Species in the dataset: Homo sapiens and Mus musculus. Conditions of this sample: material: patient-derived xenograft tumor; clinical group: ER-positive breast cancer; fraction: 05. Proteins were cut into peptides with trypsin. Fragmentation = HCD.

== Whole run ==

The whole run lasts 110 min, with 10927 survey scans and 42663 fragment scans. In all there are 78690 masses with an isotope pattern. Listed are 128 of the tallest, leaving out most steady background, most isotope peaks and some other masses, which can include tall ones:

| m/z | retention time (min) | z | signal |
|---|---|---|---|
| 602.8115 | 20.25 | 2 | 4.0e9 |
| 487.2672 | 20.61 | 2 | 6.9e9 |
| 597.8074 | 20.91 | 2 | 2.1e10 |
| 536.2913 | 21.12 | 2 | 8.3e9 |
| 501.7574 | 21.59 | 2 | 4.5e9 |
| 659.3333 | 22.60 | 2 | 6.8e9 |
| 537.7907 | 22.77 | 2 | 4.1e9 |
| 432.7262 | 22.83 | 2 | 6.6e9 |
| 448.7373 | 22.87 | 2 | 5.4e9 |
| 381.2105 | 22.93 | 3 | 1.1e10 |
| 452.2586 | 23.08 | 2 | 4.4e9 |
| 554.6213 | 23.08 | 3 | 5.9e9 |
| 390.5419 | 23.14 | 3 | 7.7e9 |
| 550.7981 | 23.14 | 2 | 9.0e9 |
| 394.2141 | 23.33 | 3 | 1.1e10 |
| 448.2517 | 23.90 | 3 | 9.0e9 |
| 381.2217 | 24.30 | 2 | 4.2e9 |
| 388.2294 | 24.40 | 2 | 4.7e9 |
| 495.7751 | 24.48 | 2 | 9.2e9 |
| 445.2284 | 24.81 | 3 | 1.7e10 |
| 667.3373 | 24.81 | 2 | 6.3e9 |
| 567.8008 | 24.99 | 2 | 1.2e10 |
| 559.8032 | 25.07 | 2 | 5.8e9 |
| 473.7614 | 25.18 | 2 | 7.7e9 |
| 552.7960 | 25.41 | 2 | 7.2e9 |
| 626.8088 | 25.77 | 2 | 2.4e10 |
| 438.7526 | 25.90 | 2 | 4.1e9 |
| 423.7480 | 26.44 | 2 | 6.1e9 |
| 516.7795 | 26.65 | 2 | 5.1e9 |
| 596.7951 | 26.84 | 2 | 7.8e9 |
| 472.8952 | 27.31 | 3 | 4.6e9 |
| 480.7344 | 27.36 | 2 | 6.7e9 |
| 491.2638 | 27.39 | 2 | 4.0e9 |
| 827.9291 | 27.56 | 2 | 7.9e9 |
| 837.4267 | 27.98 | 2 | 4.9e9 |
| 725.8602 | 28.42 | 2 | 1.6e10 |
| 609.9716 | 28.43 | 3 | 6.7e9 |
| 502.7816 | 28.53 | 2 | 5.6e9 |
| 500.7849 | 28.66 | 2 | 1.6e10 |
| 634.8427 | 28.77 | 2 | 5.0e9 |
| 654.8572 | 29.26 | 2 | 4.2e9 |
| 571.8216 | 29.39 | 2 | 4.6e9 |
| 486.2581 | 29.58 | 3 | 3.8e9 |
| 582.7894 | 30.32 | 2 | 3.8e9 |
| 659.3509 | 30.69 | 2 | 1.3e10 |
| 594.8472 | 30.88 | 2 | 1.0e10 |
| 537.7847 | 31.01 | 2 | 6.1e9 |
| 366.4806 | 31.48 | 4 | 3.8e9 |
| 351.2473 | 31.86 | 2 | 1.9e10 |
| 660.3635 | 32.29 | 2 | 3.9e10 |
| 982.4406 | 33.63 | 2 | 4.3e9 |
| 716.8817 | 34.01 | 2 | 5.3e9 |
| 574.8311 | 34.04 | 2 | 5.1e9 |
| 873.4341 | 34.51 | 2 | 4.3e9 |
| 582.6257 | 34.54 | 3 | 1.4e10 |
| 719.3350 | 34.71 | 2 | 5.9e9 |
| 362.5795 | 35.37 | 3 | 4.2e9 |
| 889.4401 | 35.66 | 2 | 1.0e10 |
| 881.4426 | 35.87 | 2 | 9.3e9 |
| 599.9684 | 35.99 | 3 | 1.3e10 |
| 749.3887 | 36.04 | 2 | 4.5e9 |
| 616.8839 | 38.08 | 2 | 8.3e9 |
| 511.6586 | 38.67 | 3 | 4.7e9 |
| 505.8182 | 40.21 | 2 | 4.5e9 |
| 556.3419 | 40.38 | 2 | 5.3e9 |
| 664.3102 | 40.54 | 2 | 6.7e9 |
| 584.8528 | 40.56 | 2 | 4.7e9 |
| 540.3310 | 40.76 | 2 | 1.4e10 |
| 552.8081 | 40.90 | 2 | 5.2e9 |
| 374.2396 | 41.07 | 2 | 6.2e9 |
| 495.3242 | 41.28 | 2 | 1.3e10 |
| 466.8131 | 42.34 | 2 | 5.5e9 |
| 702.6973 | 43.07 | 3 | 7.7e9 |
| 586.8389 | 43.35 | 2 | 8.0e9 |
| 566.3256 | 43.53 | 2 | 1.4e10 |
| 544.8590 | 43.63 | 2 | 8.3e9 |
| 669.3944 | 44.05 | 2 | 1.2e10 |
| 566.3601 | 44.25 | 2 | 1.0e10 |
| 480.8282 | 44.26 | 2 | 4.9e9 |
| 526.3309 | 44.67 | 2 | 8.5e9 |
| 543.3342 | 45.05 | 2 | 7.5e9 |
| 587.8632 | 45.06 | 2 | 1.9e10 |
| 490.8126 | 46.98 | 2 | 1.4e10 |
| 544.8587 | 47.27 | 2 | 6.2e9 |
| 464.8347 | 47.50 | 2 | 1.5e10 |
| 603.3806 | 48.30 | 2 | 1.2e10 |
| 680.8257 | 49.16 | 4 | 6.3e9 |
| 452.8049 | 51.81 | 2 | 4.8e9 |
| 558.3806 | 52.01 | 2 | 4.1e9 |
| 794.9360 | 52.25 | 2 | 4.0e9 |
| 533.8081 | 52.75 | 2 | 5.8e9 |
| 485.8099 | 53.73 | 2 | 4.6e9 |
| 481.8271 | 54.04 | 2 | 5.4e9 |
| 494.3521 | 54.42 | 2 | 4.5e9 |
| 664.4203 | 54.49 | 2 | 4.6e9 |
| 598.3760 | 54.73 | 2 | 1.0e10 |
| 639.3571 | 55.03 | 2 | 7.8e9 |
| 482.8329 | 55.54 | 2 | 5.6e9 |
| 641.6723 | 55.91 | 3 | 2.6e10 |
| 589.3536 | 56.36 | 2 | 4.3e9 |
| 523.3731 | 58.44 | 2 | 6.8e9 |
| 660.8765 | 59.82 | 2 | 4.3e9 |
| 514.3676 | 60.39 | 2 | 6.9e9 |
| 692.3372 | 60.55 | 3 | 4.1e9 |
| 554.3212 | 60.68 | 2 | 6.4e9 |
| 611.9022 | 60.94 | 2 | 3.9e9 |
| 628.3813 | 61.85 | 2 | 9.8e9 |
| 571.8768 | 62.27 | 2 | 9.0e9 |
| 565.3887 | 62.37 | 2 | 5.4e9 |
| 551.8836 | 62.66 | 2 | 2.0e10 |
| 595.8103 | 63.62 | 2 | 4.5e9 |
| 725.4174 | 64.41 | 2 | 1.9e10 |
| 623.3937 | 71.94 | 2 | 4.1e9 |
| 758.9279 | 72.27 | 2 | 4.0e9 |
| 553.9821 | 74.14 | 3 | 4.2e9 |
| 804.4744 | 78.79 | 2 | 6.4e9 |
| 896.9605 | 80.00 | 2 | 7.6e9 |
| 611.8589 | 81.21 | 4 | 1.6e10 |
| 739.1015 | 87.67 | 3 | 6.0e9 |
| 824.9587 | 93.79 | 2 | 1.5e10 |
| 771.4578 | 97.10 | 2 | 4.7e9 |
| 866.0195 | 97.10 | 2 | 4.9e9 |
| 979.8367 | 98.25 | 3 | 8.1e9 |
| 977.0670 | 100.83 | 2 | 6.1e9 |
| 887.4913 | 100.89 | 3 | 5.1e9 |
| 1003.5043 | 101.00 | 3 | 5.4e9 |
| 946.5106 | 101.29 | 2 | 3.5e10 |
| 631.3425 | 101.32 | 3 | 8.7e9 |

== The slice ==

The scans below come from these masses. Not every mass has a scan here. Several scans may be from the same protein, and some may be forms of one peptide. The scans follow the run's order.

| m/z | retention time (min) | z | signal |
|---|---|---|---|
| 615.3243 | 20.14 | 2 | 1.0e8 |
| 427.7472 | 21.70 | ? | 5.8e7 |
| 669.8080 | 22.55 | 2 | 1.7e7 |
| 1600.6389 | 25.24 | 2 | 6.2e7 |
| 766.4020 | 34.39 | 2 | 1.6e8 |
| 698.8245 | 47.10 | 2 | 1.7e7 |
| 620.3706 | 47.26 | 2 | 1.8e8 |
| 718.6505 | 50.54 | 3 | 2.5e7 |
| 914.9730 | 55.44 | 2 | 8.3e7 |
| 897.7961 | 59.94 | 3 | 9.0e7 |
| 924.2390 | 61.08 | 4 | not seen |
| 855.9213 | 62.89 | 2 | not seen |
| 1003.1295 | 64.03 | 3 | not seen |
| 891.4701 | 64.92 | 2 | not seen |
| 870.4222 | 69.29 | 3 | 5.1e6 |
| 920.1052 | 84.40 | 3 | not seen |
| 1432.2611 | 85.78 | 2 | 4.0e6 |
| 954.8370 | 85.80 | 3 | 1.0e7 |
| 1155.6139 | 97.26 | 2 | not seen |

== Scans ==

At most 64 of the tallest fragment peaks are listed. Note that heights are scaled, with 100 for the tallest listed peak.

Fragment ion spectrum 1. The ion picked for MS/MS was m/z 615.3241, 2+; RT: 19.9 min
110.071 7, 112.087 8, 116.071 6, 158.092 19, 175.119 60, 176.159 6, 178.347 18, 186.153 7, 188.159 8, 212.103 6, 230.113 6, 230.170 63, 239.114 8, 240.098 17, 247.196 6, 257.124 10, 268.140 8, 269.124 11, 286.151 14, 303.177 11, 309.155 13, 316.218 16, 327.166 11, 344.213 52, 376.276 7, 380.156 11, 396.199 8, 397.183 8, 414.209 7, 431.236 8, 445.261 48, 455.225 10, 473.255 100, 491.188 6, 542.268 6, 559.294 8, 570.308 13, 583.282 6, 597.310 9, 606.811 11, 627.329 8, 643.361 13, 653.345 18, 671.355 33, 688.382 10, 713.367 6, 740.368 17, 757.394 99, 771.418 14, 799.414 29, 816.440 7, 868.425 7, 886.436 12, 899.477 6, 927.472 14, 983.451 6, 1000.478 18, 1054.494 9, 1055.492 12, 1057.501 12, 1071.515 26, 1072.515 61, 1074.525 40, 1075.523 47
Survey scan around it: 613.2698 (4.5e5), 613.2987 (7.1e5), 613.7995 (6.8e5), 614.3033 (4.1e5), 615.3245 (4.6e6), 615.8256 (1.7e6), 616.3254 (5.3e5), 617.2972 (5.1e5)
Assignments:
- 112.087: immonium R-NH3
- 158.092: y1-NH3
- 175.119: y1
- 212.103: internal TQ-H2O
- 230.113: internal TQ
- 230.170: intact tag
- 257.124: internal QQ
- 286.151: y2-NH3
- 303.177: y2
- 309.155: internal PTQ-H2O
- 316.218: a1
- 327.166: internal PTQ
- 344.213: b1
- 414.209: y3-NH3
- 431.236: y3
- 445.261: a2
- 455.225: internal PTQQ
- 473.255: b2
- 542.268: y4-NH3
- 559.294: y4
- 570.308: b3
- 583.282: internal PTQQQ
- 606.811: p-NH3++
- 643.361: a4
- 653.345: b4-H2O
- 671.355: b4
- 740.368: y6-NH3
- 757.394: y6
- 771.418: a5
- 799.414: b5
- 868.425: y7-H2O
- 886.436: y7
- 899.477: a6
- 927.472: b6
Sequence: [TMT6plex]-NEPTQQQR
P(correct): 99%
Could also be: none found

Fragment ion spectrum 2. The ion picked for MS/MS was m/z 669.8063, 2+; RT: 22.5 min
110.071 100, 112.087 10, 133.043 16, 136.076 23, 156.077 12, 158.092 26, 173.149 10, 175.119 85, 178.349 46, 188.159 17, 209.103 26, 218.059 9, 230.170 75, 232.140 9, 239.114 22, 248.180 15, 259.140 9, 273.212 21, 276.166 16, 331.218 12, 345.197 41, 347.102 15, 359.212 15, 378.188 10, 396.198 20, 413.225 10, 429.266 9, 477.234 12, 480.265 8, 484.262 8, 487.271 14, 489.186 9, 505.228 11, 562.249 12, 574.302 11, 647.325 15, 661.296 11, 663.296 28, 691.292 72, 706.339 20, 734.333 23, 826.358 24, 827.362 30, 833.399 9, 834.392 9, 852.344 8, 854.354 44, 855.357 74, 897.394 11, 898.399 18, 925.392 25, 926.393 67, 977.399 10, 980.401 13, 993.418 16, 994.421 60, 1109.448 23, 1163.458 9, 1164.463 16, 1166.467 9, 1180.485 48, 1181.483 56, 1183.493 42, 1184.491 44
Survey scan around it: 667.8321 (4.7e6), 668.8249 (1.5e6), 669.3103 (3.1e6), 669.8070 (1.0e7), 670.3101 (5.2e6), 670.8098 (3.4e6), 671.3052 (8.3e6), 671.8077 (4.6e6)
Assignments:
- 112.087: immonium R-NH3
- 133.043: immonium C(cam)
- 158.092: y1-NH3
- 175.119: y1
- 230.170: intact tag
- 232.140: y2
- 331.218: a1
- 359.212: b1
- 487.271: b2
- 489.186: y4-NH3
- 574.302: b3
- 661.296: p-NH3++
- 706.339: a4
- 734.333: b4
- 833.399: b5
- 852.344: y7
- 980.401: y8
Sequence: [TMT6plex]-EQSC[Carbamidomethyl]VNC[Carbamidomethyl]GR
P(correct): 95%
Could also be: none found
Looks chimeric with: [TMT6plex]-DC[Carbamidomethyl]GEYAHTR (2+), giving y2 276.166, y3 413.225, y4 484.262, b2 505.228, b3 562.249, y5 647.325, b4 691.292, b5 854.354, b6 925.392, y8 993.418

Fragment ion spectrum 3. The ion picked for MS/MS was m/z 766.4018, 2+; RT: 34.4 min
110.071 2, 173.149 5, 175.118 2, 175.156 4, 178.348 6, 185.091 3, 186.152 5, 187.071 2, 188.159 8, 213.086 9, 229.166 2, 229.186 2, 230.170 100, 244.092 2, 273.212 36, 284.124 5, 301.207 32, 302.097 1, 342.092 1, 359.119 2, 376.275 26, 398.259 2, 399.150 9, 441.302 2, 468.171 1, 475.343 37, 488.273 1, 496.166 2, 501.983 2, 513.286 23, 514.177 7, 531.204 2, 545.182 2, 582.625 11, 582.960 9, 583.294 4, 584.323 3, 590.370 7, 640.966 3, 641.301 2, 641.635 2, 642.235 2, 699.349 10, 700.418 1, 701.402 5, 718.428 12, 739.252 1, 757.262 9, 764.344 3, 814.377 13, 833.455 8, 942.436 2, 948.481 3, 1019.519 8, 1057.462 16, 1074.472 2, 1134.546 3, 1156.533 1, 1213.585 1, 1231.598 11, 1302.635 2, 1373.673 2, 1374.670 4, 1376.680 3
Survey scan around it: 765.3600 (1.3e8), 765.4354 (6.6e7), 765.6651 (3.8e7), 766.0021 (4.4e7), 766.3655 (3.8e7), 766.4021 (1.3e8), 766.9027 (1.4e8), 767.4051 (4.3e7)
Assignments:
- 185.091: internal PD-CO
- 187.071: internal DA
- 213.086: internal PD
- 230.170: intact tag
- 244.092: internal DQ
- 273.212: a1
- 284.124: internal PDA
- 301.207: b1
- 302.097: internal DAD
- 359.119: internal DDQ
- 376.275: y1
- 398.259: b2
- 399.150: internal PDAD
- 475.343: y2
- 513.286: b3
- 514.177: internal PDADD
- 584.323: b4
- 590.370: y3
- 642.235: internal PDADDQ
- 699.349: b5
- 700.418: y4-H2O
- 701.402: y4-NH3
- 718.428: y4
- 814.377: b6
- 833.455: y5
- 942.436: b7
- 948.481: y6
- 1019.519: y7
- 1057.462: b8
- 1134.546: y8
- 1156.533: b9
- 1213.585: y9-H2O
- 1231.598: y9
Sequence: [TMT6plex]-APDADDQDVK[TMT6plex]
P(correct): 99%
Could also be: none found

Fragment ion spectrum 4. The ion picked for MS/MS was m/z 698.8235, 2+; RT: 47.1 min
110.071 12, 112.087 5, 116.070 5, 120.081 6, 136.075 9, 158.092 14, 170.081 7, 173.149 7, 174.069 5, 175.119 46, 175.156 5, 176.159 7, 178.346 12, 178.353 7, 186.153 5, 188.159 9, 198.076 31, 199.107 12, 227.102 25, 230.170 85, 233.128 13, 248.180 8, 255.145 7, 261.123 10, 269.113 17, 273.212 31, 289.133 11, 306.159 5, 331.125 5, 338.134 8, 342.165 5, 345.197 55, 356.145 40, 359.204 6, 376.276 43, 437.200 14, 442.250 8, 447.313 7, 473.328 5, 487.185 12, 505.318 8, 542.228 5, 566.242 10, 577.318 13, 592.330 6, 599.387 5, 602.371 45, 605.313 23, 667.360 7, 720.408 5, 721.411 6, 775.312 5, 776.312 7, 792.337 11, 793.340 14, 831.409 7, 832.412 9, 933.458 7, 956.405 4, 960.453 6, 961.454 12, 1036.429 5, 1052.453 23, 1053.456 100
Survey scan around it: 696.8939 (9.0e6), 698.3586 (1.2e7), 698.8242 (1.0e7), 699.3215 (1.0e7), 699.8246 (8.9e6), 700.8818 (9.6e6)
Assignments:
- 112.087: immonium R-NH3
- 136.075: immonium Y
- 158.092: y1-NH3
- 175.119: y1
- 230.170: intact tag
- 289.133: y2-NH3
- 306.159: y2
- 338.134: internal PEE-H2O
- 345.197: b1
- 356.145: internal PEE
- 437.200: y3
- 442.250: b2
- 487.185: internal PEEM
- 566.242: y4
- 577.318: a3
- 605.313: b3
- 775.312: y6-NH3
- 792.337: y6
- 831.409: b5
- 960.453: b6
- 1052.453: y8
Sequence: [TMT6plex]-DPYPEEMMR
P(correct): 99%
Could also be: none found

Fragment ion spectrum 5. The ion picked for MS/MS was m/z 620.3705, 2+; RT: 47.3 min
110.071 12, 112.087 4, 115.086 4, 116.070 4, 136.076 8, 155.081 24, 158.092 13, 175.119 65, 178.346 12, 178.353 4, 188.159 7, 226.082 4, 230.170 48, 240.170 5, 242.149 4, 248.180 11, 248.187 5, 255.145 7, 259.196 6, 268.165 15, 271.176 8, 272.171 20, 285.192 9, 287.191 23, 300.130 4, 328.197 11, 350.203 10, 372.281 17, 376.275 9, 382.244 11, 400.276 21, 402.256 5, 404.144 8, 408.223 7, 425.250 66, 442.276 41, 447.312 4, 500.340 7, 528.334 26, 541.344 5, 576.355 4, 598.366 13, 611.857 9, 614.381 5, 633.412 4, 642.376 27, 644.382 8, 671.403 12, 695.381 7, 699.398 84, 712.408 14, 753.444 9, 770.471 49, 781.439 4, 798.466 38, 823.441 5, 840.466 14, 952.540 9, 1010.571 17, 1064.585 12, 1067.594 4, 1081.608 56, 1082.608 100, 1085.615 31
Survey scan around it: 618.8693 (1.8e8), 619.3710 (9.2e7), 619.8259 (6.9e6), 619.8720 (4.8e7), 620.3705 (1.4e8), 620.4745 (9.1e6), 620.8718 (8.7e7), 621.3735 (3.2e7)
Assignments:
- 112.087: immonium R-NH3
- 155.081: internal PG
- 158.092: y1-NH3
- 175.119: y1
- 230.170: intact tag
- 242.149: internal LQ
- 259.196: a1
- 268.165: internal PGL
- 271.176: y5++
- 287.191: b1
- 300.130: internal QNG
- 328.197: y3-NH3
- 372.281: a2
- 400.276: b2
- 425.250: y4-NH3
- 442.276: y4
- 500.340: a3
- 528.334: b3
- 541.344: y5
- 598.366: y6
- 611.857: p-NH3++
- 614.381: a4
- 642.376: b4
- 671.403: a5
- 695.381: y7-NH3
- 699.398: b5
- 712.408: y7
- 770.471: a6
- 781.439: b6-NH3
- 798.466: b6
- 823.441: y8-NH3
- 840.466: y8
- 952.540: b8
Sequence: [TMT6plex]-GLQNGVPGLR
P(correct): 99%
Could also be: none found

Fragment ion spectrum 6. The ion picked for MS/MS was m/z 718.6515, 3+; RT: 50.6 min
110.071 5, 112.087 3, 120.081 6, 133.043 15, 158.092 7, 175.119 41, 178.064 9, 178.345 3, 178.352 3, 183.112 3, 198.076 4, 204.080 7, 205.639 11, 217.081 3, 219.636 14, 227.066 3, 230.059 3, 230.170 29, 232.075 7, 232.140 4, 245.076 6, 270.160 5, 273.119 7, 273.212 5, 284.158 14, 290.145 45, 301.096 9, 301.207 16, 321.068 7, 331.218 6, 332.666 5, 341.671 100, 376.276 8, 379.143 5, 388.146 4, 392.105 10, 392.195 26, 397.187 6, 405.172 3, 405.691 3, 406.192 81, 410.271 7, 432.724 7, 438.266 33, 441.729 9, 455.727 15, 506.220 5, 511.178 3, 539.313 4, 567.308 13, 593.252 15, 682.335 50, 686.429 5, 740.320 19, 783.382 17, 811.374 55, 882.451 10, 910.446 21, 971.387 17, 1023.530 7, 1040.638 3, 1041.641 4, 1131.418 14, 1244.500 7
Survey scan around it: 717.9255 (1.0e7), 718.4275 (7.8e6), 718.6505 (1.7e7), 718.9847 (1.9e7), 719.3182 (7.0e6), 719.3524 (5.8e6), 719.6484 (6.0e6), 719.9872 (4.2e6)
Assignments:
- 110.071: immonium H
- 112.087: immonium R-NH3
- 120.081: immonium F
- 133.043: immonium C(cam)
- 158.092: y1-NH3
- 175.119: y1
- 204.080: internal C[Carbamidomethyl]A-CO
- 217.081: internal TD
- 219.636: b2++
- 227.066: internal ED-H2O
- 230.170: intact tag
- 232.075: internal C[Carbamidomethyl]A
- 245.076: internal ED
- 273.119: y2-NH3
- 273.212: a1
- 284.158: b3++
- 290.145: y2
- 301.207: b1
- 321.068: internal C[Carbamidomethyl]C[Carbamidomethyl]
- 332.666: b4-H2O++
- 341.671: b4++
- 379.143: internal C[Carbamidomethyl]AF
- 388.146: y3-NH3
- 392.105: internal C[Carbamidomethyl]C[Carbamidomethyl]A
- 397.187: b5-H2O++
- 405.172: y3
- 406.192: b5++
- 410.271: a2
- 438.266: b2
- 455.727: b6++
- 506.220: y4
- 511.178: internal HEDE
- 539.313: a3
- 567.308: b3
- 593.252: y5
- 682.335: b4
- 740.320: y6
- 783.382: a5
- 811.374: b5
- 882.451: a6
- 910.446: b6
- 971.387: y8
- 1023.530: b7
- 1131.418: y9
- 1244.500: y10
Sequence: [TMT6plex]-AHEDEVLC[Carbamidomethyl]C[Carbamidomethyl]AFSTDDR
P(correct): 99%
Could also be: none found

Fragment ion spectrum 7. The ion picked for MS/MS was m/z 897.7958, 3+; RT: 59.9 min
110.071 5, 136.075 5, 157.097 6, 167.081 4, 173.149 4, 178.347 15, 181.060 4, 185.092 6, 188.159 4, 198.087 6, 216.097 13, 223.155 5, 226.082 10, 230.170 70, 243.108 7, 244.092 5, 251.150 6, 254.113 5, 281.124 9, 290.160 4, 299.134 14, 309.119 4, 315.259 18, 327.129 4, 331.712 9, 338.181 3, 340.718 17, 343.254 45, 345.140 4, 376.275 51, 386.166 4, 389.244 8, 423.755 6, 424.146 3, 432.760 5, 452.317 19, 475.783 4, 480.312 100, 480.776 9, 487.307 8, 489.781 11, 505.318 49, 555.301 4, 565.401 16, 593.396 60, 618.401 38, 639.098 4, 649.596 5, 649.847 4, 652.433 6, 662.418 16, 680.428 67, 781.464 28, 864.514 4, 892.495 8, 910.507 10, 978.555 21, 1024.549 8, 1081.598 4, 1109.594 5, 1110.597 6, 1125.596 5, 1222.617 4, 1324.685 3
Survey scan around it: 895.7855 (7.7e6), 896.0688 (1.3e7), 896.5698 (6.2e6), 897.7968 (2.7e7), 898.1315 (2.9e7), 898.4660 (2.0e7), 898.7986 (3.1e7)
Assignments:
- 110.071: immonium H
- 136.075: immonium Y
- 157.097: internal SP-CO
- 167.081: internal SP-H2O
- 185.092: internal SP
- 198.087: internal TN-H2O
- 216.097: internal TN
- 223.155: internal HI-CO
- 226.082: internal NE-H2O
- 230.170: intact tag
- 243.108: internal NQ
- 244.092: internal NE
- 251.150: internal HI
- 281.124: internal PSN-H2O
- 299.134: internal PSN
- 315.259: a1
- 327.129: internal TNE-H2O
- 331.712: b4-H2O++
- 338.181: internal HIS
- 340.718: b4++
- 343.254: b1
- 345.140: internal TNE
- 376.275: y1
- 386.166: internal SPSN
- 389.244: b5++
- 423.755: b6-H2O++
- 432.760: b6++
- 452.317: a2
- 480.312: b2
- 480.776: b7-H2O++
- 487.307: y2-H2O
- 489.781: b7++
- 505.318: y2
- 555.301: b8++
- 565.401: a3
- 593.396: b3
- 618.401: y3
- 652.433: a4
- 662.418: b4-H2O
- 680.428: b4
- 781.464: y4
- 864.514: b6
- 892.495: y5-H2O
- 910.507: y5
- 978.555: b7
- 1024.549: y6
- 1081.598: a8
- 1109.594: b8
- 1110.597: b8 iso1
- 1125.596: y7
- 1222.617: y8-NH3
- 1324.685: b10
Sequence: [TMT6plex]-LHISPSNMTNQNTNEYLEK[TMT6plex]
P(correct): 99%
Could also be: none found

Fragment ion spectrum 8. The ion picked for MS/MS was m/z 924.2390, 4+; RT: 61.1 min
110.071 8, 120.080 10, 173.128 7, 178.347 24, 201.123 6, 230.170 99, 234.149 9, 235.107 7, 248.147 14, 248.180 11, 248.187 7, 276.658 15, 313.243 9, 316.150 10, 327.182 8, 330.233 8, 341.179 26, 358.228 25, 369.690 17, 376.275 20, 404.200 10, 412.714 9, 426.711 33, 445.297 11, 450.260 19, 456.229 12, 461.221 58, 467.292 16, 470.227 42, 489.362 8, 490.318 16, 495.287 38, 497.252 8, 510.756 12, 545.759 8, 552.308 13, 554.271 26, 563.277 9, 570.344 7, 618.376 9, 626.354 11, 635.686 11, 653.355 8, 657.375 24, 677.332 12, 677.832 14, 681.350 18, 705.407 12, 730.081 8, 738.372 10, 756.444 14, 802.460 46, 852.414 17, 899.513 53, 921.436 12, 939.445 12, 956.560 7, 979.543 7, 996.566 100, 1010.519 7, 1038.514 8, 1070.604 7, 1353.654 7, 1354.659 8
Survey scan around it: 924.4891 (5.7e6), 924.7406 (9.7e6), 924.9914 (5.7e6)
Assignments:
- 110.071: immonium H
- 120.080: immonium F
- 173.128: internal SL-CO
- 201.123: internal SL
- 230.170: intact tag
- 248.147: b3++
- 276.658: b4++
- 316.150: internal SLD
- 330.233: a2
- 341.179: b5++
- 358.228: b2
- 369.690: b6++
- 376.275: y1
- 426.711: b7++
- 445.297: internal SK[TMT6plex]
- 450.260: y6++
- 461.221: b8-H2O++
- 467.292: a3
- 470.227: b8++
- 490.318: y2
- 495.287: b3
- 510.756: b9-H2O++
- 552.308: b4
- 554.271: b10-H2O++
- 563.277: b10++
- 570.344: internal K[TMT6plex]PD
- 618.376: y3
- 653.355: a5
- 657.375: internal SK[TMT6plex]PD
- 677.332: b12++
- 677.832: b12++ iso1
- 681.350: b5
- 705.407: y4
- 738.372: b6
- 802.460: y5
- 852.414: b7
- 899.513: y6
- 921.436: b8-H2O
- 939.445: b8
- 979.543: y7-NH3
- 996.566: y7
- 1010.519: a9
- 1038.514: b9
- 1353.654: b12
- 1354.659: b12 iso1
Sequence: [TMT6plex]-GAHGEGNSVSLDFQNSLVSK[TMT6plex]PDPPPSQNK[TMT6plex]
P(correct): 99%
Could also be: none found

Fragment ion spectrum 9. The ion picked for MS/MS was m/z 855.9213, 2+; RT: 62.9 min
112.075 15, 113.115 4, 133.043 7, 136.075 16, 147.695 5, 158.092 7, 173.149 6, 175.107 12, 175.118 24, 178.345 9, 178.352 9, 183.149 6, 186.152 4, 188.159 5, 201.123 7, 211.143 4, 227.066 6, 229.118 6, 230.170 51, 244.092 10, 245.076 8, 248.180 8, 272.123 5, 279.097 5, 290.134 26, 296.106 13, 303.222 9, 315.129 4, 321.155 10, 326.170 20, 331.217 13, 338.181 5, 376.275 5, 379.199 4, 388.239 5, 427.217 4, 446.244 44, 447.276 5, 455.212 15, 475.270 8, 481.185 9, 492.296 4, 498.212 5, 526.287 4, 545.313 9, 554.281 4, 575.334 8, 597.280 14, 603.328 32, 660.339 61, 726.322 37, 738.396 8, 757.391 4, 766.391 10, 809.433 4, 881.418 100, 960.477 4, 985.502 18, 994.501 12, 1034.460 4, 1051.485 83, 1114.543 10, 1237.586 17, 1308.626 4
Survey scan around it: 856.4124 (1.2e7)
Assignments:
- 133.043: immonium C(cam)
- 136.075: immonium Y
- 158.092: y1-NH3
- 175.118: y1
- 183.149: internal PL-CO
- 201.123: internal LD-CO
- 211.143: internal PL
- 227.066: internal DE-H2O
- 229.118: internal LD
- 230.170: intact tag
- 245.076: internal DE
- 303.222: a1
- 321.155: y2-NH3
- 326.170: internal DPL
- 331.217: b1
- 338.181: y2
- 446.244: b2
- 455.212: internal PLDE
- 481.185: y3-NH3
- 498.212: y3
- 545.313: b3
- 554.281: internal PLDEV
- 597.280: y4
- 660.339: b4
- 726.322: y5
- 757.391: b5
- 985.502: b7
- 1034.460: y8-NH3
- 1051.485: y8
- 1114.543: b8
Sequence: [TMT6plex]-TDVDPLDEVC[Carbamidomethyl]YR
P(correct): 90%
Could also be: none found

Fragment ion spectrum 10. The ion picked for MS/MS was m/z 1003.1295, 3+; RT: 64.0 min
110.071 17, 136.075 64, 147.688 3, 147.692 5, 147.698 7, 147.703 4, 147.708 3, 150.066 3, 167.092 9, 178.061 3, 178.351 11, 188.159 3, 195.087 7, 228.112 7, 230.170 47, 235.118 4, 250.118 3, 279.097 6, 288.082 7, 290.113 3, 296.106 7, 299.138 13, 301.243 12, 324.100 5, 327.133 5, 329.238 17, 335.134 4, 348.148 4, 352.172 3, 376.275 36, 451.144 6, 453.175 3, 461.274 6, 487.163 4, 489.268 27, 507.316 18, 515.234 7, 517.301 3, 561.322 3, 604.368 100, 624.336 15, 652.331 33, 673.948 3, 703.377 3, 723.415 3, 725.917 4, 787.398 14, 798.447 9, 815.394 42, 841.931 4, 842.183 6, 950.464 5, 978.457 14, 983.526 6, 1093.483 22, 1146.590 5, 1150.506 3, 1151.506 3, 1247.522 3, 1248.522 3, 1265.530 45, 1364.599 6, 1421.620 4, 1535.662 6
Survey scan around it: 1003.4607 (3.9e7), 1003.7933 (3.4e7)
Assignments:
- 110.071: immonium H
- 136.075: immonium Y
- 167.092: internal GH-CO
- 195.087: internal GH
- 230.170: intact tag
- 235.118: internal HP
- 279.097: internal YD
- 288.082: internal DGD
- 296.106: internal C[Carbamidomethyl]Y-CO
- 299.138: internal YY-CO
- 301.243: a1
- 324.100: internal C[Carbamidomethyl]Y
- 327.133: internal YY
- 329.238: b1
- 335.134: internal GNY
- 376.275: y1
- 451.144: internal YDGD
- 461.274: a2
- 487.163: internal C[Carbamidomethyl]YY
- 489.268: b2
- 507.316: y2
- 604.368: y3
- 624.336: a3
- 652.331: b3
- 723.415: y4-H2O
- 787.398: a4
- 798.447: y5
- 815.394: b4
- 950.464: a5
- 978.457: b5
- 983.526: y7
- 1093.483: b6
- 1146.590: y8
- 1150.506: b7
- 1151.506: b7 iso1
- 1247.522: b8-H2O
- 1248.522: b8-H2O iso1
- 1265.530: b8
- 1364.599: b9
- 1421.620: b10
- 1535.662: b11
Sequence: [TMT6plex]-VC[Carbamidomethyl]YYYDGDVGNYYYGQGHPMK[TMT6plex]
P(correct): 99%
Could also be: none found

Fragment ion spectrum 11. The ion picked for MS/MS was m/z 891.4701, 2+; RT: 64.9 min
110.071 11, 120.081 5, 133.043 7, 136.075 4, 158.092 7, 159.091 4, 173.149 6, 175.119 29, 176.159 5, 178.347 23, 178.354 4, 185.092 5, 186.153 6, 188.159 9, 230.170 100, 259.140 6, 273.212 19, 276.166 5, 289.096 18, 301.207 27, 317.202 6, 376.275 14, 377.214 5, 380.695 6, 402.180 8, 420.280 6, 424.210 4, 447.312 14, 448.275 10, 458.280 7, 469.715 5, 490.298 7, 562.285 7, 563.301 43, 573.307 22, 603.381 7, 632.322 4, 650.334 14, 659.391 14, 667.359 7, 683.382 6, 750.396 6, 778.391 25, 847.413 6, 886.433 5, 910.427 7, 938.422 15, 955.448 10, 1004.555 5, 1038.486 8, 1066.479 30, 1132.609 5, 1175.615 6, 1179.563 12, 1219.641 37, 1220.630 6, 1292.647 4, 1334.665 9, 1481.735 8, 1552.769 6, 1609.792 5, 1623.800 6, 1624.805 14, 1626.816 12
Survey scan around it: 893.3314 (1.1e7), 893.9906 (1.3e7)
Assignments:
- 120.081: immonium F
- 133.043: immonium C(cam)
- 158.092: y1-NH3
- 175.119: y1
- 230.170: intact tag
- 259.140: y2-NH3
- 273.212: a1
- 276.166: y2
- 289.096: internal QC[Carbamidomethyl]
- 301.207: b1
- 377.214: y3
- 402.180: internal C[Carbamidomethyl]QI
- 420.280: a2
- 448.275: b2
- 490.298: y4
- 563.301: b3
- 603.381: y5
- 632.322: b4-H2O
- 650.334: b4
- 750.396: a5
- 778.391: b5
- 910.427: a6
- 938.422: b6
- 1004.555: y8
- 1038.486: a7
- 1066.479: b7
- 1132.609: y9
- 1179.563: b8
- 1219.641: y10
- 1292.647: b9
- 1334.665: y11
- 1481.735: y12
Sequence: [TMT6plex]-AFDSQC[Carbamidomethyl]QILLTTR
P(correct): 99%
Could also be: none found

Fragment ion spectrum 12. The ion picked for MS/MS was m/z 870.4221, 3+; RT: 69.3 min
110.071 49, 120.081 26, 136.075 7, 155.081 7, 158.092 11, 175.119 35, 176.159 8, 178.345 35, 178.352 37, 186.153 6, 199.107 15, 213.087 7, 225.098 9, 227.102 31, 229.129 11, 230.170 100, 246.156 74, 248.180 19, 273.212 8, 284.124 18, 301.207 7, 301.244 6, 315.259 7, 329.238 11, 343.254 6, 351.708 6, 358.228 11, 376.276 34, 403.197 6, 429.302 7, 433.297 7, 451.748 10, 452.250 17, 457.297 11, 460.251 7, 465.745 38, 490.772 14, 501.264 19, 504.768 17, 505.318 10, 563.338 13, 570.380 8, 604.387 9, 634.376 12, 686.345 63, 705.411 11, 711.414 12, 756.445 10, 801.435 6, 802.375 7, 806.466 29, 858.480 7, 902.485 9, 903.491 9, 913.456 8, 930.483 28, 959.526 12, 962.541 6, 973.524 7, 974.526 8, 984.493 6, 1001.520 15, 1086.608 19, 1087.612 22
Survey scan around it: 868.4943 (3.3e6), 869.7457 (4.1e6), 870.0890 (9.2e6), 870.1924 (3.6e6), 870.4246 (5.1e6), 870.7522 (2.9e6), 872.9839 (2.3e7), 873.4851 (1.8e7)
Assignments:
- 120.081: immonium F
- 158.092: y1-NH3
- 175.119: y1
- 229.129: y2-NH3
- 230.170: intact tag
- 246.156: y2
- 284.124: internal PEG
- 460.251: y4
- 465.745: b6++
- 501.264: b7++
- 686.345: y6
- 801.435: b5
- 902.485: a6
- 903.491: a6 iso1
- 913.456: b6-NH3
- 930.483: b6
- 973.524: a7
- 974.526: a7 iso1
- 984.493: b7-NH3
- 1001.520: b7
Sequence: [TMT6plex]-RENTAEALPEGFFDDPEVDAR as its M+2 isotope
P(correct): 90%
Could also be: none found

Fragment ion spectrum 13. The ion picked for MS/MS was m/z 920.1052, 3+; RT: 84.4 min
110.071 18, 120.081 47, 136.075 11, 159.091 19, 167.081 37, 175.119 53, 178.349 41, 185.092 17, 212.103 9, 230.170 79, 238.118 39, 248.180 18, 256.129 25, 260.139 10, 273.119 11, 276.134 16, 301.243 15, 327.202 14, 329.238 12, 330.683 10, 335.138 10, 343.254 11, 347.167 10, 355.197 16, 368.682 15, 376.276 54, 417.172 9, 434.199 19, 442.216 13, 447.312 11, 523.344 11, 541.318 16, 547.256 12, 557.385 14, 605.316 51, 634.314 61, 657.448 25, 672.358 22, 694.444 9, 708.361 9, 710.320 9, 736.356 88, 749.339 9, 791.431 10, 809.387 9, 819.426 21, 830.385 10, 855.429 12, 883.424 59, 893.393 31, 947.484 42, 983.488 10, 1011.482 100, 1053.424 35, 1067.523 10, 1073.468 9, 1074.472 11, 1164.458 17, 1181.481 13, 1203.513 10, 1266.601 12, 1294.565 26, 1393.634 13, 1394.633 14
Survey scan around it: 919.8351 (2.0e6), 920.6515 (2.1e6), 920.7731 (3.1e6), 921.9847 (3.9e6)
Assignments:
- 120.081: immonium F
- 167.081: internal PS-H2O
- 175.119: y1
- 185.092: internal PS
- 230.170: intact tag
- 238.118: internal PSA-H2O
- 256.129: internal PSA
- 273.119: y2-NH3
- 276.134: internal FQ
- 301.243: a1
- 329.238: b1
- 347.167: y3
- 355.197: internal PSAV
- 417.172: y4-NH3
- 434.199: y4
- 541.318: b3-CH4SO
- 605.316: b3
- 634.314: y6
- 672.358: b4-CH4SO
- 708.361: a4
- 736.356: b4
- 749.339: y7
- 819.426: b5-CH4SO
- 855.429: a5
- 883.424: b5
- 893.393: y9
- 947.484: b6-CH4SO
- 983.488: a6
- 1011.482: b6
- 1053.424: y10
- 1164.458: y11-NH3
- 1181.481: y11
- 1266.601: b9
- 1294.565: y12
- 1393.634: y13
- 1394.633: y13 iso1
Sequence: [TMT6plex]-VM[Oxidation]EMFQPSAVVLQC[Carbamidomethyl]GSDSLSGDR
P(correct): 98%
Could also be: none found

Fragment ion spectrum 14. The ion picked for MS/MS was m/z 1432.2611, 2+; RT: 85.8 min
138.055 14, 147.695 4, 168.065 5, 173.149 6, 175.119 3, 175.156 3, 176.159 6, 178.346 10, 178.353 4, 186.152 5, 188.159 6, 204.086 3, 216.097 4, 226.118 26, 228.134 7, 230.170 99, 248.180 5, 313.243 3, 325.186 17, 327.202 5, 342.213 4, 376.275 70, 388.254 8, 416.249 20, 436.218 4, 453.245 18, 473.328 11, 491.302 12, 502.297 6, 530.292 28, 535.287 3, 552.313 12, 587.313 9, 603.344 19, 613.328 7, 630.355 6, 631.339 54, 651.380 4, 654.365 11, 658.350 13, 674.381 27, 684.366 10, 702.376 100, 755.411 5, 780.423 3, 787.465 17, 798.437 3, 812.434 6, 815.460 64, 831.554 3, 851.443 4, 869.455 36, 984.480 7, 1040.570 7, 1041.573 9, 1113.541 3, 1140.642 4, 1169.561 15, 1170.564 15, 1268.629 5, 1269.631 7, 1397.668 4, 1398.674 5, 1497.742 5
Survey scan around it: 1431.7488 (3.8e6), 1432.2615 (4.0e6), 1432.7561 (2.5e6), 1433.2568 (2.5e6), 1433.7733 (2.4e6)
Assignments:
- 216.097: internal NT
- 226.118: internal PQ
- 228.134: internal QV
- 230.170: intact tag
- 325.186: internal PQV
- 327.202: internal VQV
- 376.275: y1
- 388.254: a1
- 416.249: b1
- 453.245: internal PQVQ
- 491.302: y2
- 502.297: a2
- 530.292: b2
- 552.313: internal PQVQV
- 603.344: a3
- 613.328: b3-H2O
- 631.339: b3
- 651.380: internal PQVQVV
- 654.365: y3
- 674.381: a4
- 684.366: b4-H2O
- 702.376: b4
- 755.411: y4
- 787.465: a5
- 798.437: b5-NH3
- 812.434: y5
- 815.460: b5
- 851.443: y6-H2O
- 869.455: y6
- 984.480: y7
- 1040.570: b7
- 1041.573: b7 iso1
- 1169.561: y9
- 1170.564: y9 iso1
- 1268.629: y10
- 1269.631: y10 iso1
- 1397.668: y11
- 1398.674: y11 iso1
Sequence: [TMT6plex]-WNTALPQVQVVEVGQDGGTYDK[TMT6plex] as its M+1 isotope
P(correct): 98%
Could also be: none found

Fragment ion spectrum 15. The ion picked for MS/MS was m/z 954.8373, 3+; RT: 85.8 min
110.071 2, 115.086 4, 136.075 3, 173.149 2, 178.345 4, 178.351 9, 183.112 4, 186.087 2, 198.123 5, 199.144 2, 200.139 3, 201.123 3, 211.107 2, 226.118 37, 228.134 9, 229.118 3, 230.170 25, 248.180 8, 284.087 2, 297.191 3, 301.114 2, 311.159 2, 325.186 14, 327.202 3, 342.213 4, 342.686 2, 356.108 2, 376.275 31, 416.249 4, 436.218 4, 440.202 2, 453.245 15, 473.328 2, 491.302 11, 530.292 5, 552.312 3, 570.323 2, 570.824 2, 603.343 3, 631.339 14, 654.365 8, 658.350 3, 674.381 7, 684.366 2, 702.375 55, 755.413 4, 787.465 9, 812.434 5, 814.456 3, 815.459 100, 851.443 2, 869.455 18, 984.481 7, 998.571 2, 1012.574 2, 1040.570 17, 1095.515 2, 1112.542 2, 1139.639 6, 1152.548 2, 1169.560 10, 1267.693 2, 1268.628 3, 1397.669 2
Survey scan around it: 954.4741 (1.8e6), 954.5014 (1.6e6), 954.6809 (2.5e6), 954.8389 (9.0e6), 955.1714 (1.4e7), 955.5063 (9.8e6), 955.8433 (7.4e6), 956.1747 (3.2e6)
Assignments:
- 136.075: immonium Y
- 186.087: internal GQ
- 198.123: internal PQ-CO
- 199.144: internal VV
- 200.139: internal QV-CO
- 201.123: internal VE-CO
- 211.107: internal VE-H2O
- 226.118: internal PQ
- 228.134: internal QV
- 229.118: internal VE
- 230.170: intact tag
- 301.114: internal GQD
- 325.186: internal PQV
- 327.202: internal VQV
- 376.275: y1
- 416.249: b1
- 453.245: internal PQVQ
- 491.302: y2
- 530.292: b2
- 552.312: internal PQVQV
- 603.343: a3
- 631.339: b3
- 654.365: y3
- 674.381: a4
- 684.366: b4-H2O
- 702.375: b4
- 755.413: y4
- 787.465: a5
- 812.434: y5
- 815.459: b5
- 851.443: y6-H2O
- 869.455: y6
- 984.481: y7
- 1012.574: a7
- 1040.570: b7
- 1095.515: y8-NH3
- 1112.542: y8
- 1139.639: b8
- 1169.560: y9
- 1267.693: b9
- 1268.628: y10
- 1397.669: y11
Sequence: [TMT6plex]-WNTALPQVQVVEVGQDGGTYDK[TMT6plex]
P(correct): 99%
Could also be: none found

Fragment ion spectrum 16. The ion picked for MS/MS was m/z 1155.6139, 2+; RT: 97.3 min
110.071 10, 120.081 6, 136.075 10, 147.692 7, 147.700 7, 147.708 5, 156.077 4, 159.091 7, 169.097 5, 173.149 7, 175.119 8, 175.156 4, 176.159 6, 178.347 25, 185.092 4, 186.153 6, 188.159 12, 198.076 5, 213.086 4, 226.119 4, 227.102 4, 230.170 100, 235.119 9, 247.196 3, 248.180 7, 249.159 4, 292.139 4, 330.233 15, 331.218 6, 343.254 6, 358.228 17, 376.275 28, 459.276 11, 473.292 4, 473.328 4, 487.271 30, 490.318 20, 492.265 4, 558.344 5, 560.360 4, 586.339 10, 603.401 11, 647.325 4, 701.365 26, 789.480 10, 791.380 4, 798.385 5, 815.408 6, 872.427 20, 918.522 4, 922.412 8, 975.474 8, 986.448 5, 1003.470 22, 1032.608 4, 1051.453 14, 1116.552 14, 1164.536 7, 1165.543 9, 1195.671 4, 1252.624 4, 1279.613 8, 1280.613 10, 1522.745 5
Assignments:
- 136.075: immonium Y
- 159.091: immonium W
- 230.170: intact tag
- 330.233: a1
- 358.228: b1
- 376.275: y1
- 459.276: a2
- 473.292: y2-NH3
- 487.271: b2
- 490.318: y2
- 558.344: a3
- 586.339: b3
- 603.401: y3
- 701.365: b4
- 789.480: y4
- 798.385: b5-NH3
- 815.408: b5
- 872.427: b6
- 918.522: y5
- 975.474: a7
- 986.448: b7-NH3
- 1003.470: b7
- 1116.552: b8
- 1279.613: b9
- 1280.613: b9 iso1
Sequence: [TMT6plex]-QEVDNGMLYLEWINK[TMT6plex]
P(correct): 99%
Could also be: none found

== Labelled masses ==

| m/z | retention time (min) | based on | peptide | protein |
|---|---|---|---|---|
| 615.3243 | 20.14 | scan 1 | [TMT6plex]-NEPTQQQR | APAF1 |
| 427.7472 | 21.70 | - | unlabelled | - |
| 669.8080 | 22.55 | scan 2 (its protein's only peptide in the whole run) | [TMT6plex]-EQSC[Carbamidomethyl]VNC[Carbamidomethyl]GR | DEAF1 (rests on one peptide) |
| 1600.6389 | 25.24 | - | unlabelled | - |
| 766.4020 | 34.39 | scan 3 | [TMT6plex]-APDADDQDVK[TMT6plex] | ZNF830 |
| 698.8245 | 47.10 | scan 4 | [TMT6plex]-DPYPEEMMR | TJP1 |
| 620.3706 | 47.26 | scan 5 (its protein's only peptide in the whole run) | [TMT6plex]-GLQNGVPGLR | L2HGDH (rests on one peptide) |
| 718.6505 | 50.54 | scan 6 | [TMT6plex]-AHEDEVLC[Carbamidomethyl]C[Carbamidomethyl]AFSTDDR | APAF1 |
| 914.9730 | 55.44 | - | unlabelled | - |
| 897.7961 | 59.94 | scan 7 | [TMT6plex]-LHISPSNMTNQNTNEYLEK[TMT6plex] | HDAC1 |
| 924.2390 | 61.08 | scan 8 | [TMT6plex]-GAHGEGNSVSLDFQNSLVSK[TMT6plex]PDPPPSQNK[TMT6plex] | TJP1 |
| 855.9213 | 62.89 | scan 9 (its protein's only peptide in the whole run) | [TMT6plex]-TDVDPLDEVC[Carbamidomethyl]YR | DENND4C (rests on one peptide) |
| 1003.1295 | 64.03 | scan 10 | [TMT6plex]-VC[Carbamidomethyl]YYYDGDVGNYYYGQGHPMK[TMT6plex] | HDAC1 |
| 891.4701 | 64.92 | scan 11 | [TMT6plex]-AFDSQC[Carbamidomethyl]QILLTTR | APAF1 |
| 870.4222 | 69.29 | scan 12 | [TMT6plex]-RENTAEALPEGFFDDPEVDAR as its M+2 isotope | ZNF830 |
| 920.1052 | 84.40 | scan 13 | [TMT6plex]-VM[Oxidation]EMFQPSAVVLQC[Carbamidomethyl]GSDSLSGDR | HDAC1 |
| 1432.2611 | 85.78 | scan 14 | [TMT6plex]-WNTALPQVQVVEVGQDGGTYDK[TMT6plex] as its M+1 isotope | ARHGEF10L |
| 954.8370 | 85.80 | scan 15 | [TMT6plex]-WNTALPQVQVVEVGQDGGTYDK[TMT6plex] | ARHGEF10L |
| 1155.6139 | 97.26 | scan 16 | [TMT6plex]-QEVDNGMLYLEWINK[TMT6plex] | APAF1 |

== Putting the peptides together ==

- Scans 1, 6, 11 and 16: 4 peptides of Apoptotic protease-activating factor 1 (APAF1, O14727). These scans cover residues 45-52, 253-265, 586-600 and 655-670 of its 1248 residues.
- Scans 3 and 12: 2 peptides of Zinc finger protein 830 (ZNF830, Q96NB3). These scans cover residues 105-114 and 239-259 of its 372 residues.
- Scans 4 and 8: 2 peptides of Tight junction protein 1 (TJP1, Q07157). These scans cover residues 1006-1014 and 1453-1481 of its 1748 residues.
- Scans 7, 10 and 13: 3 peptides of Histone deacetylase 1 (HDAC1, Q13547). These scans cover residues 11-31, 248-270 and 343-361 of its 482 residues.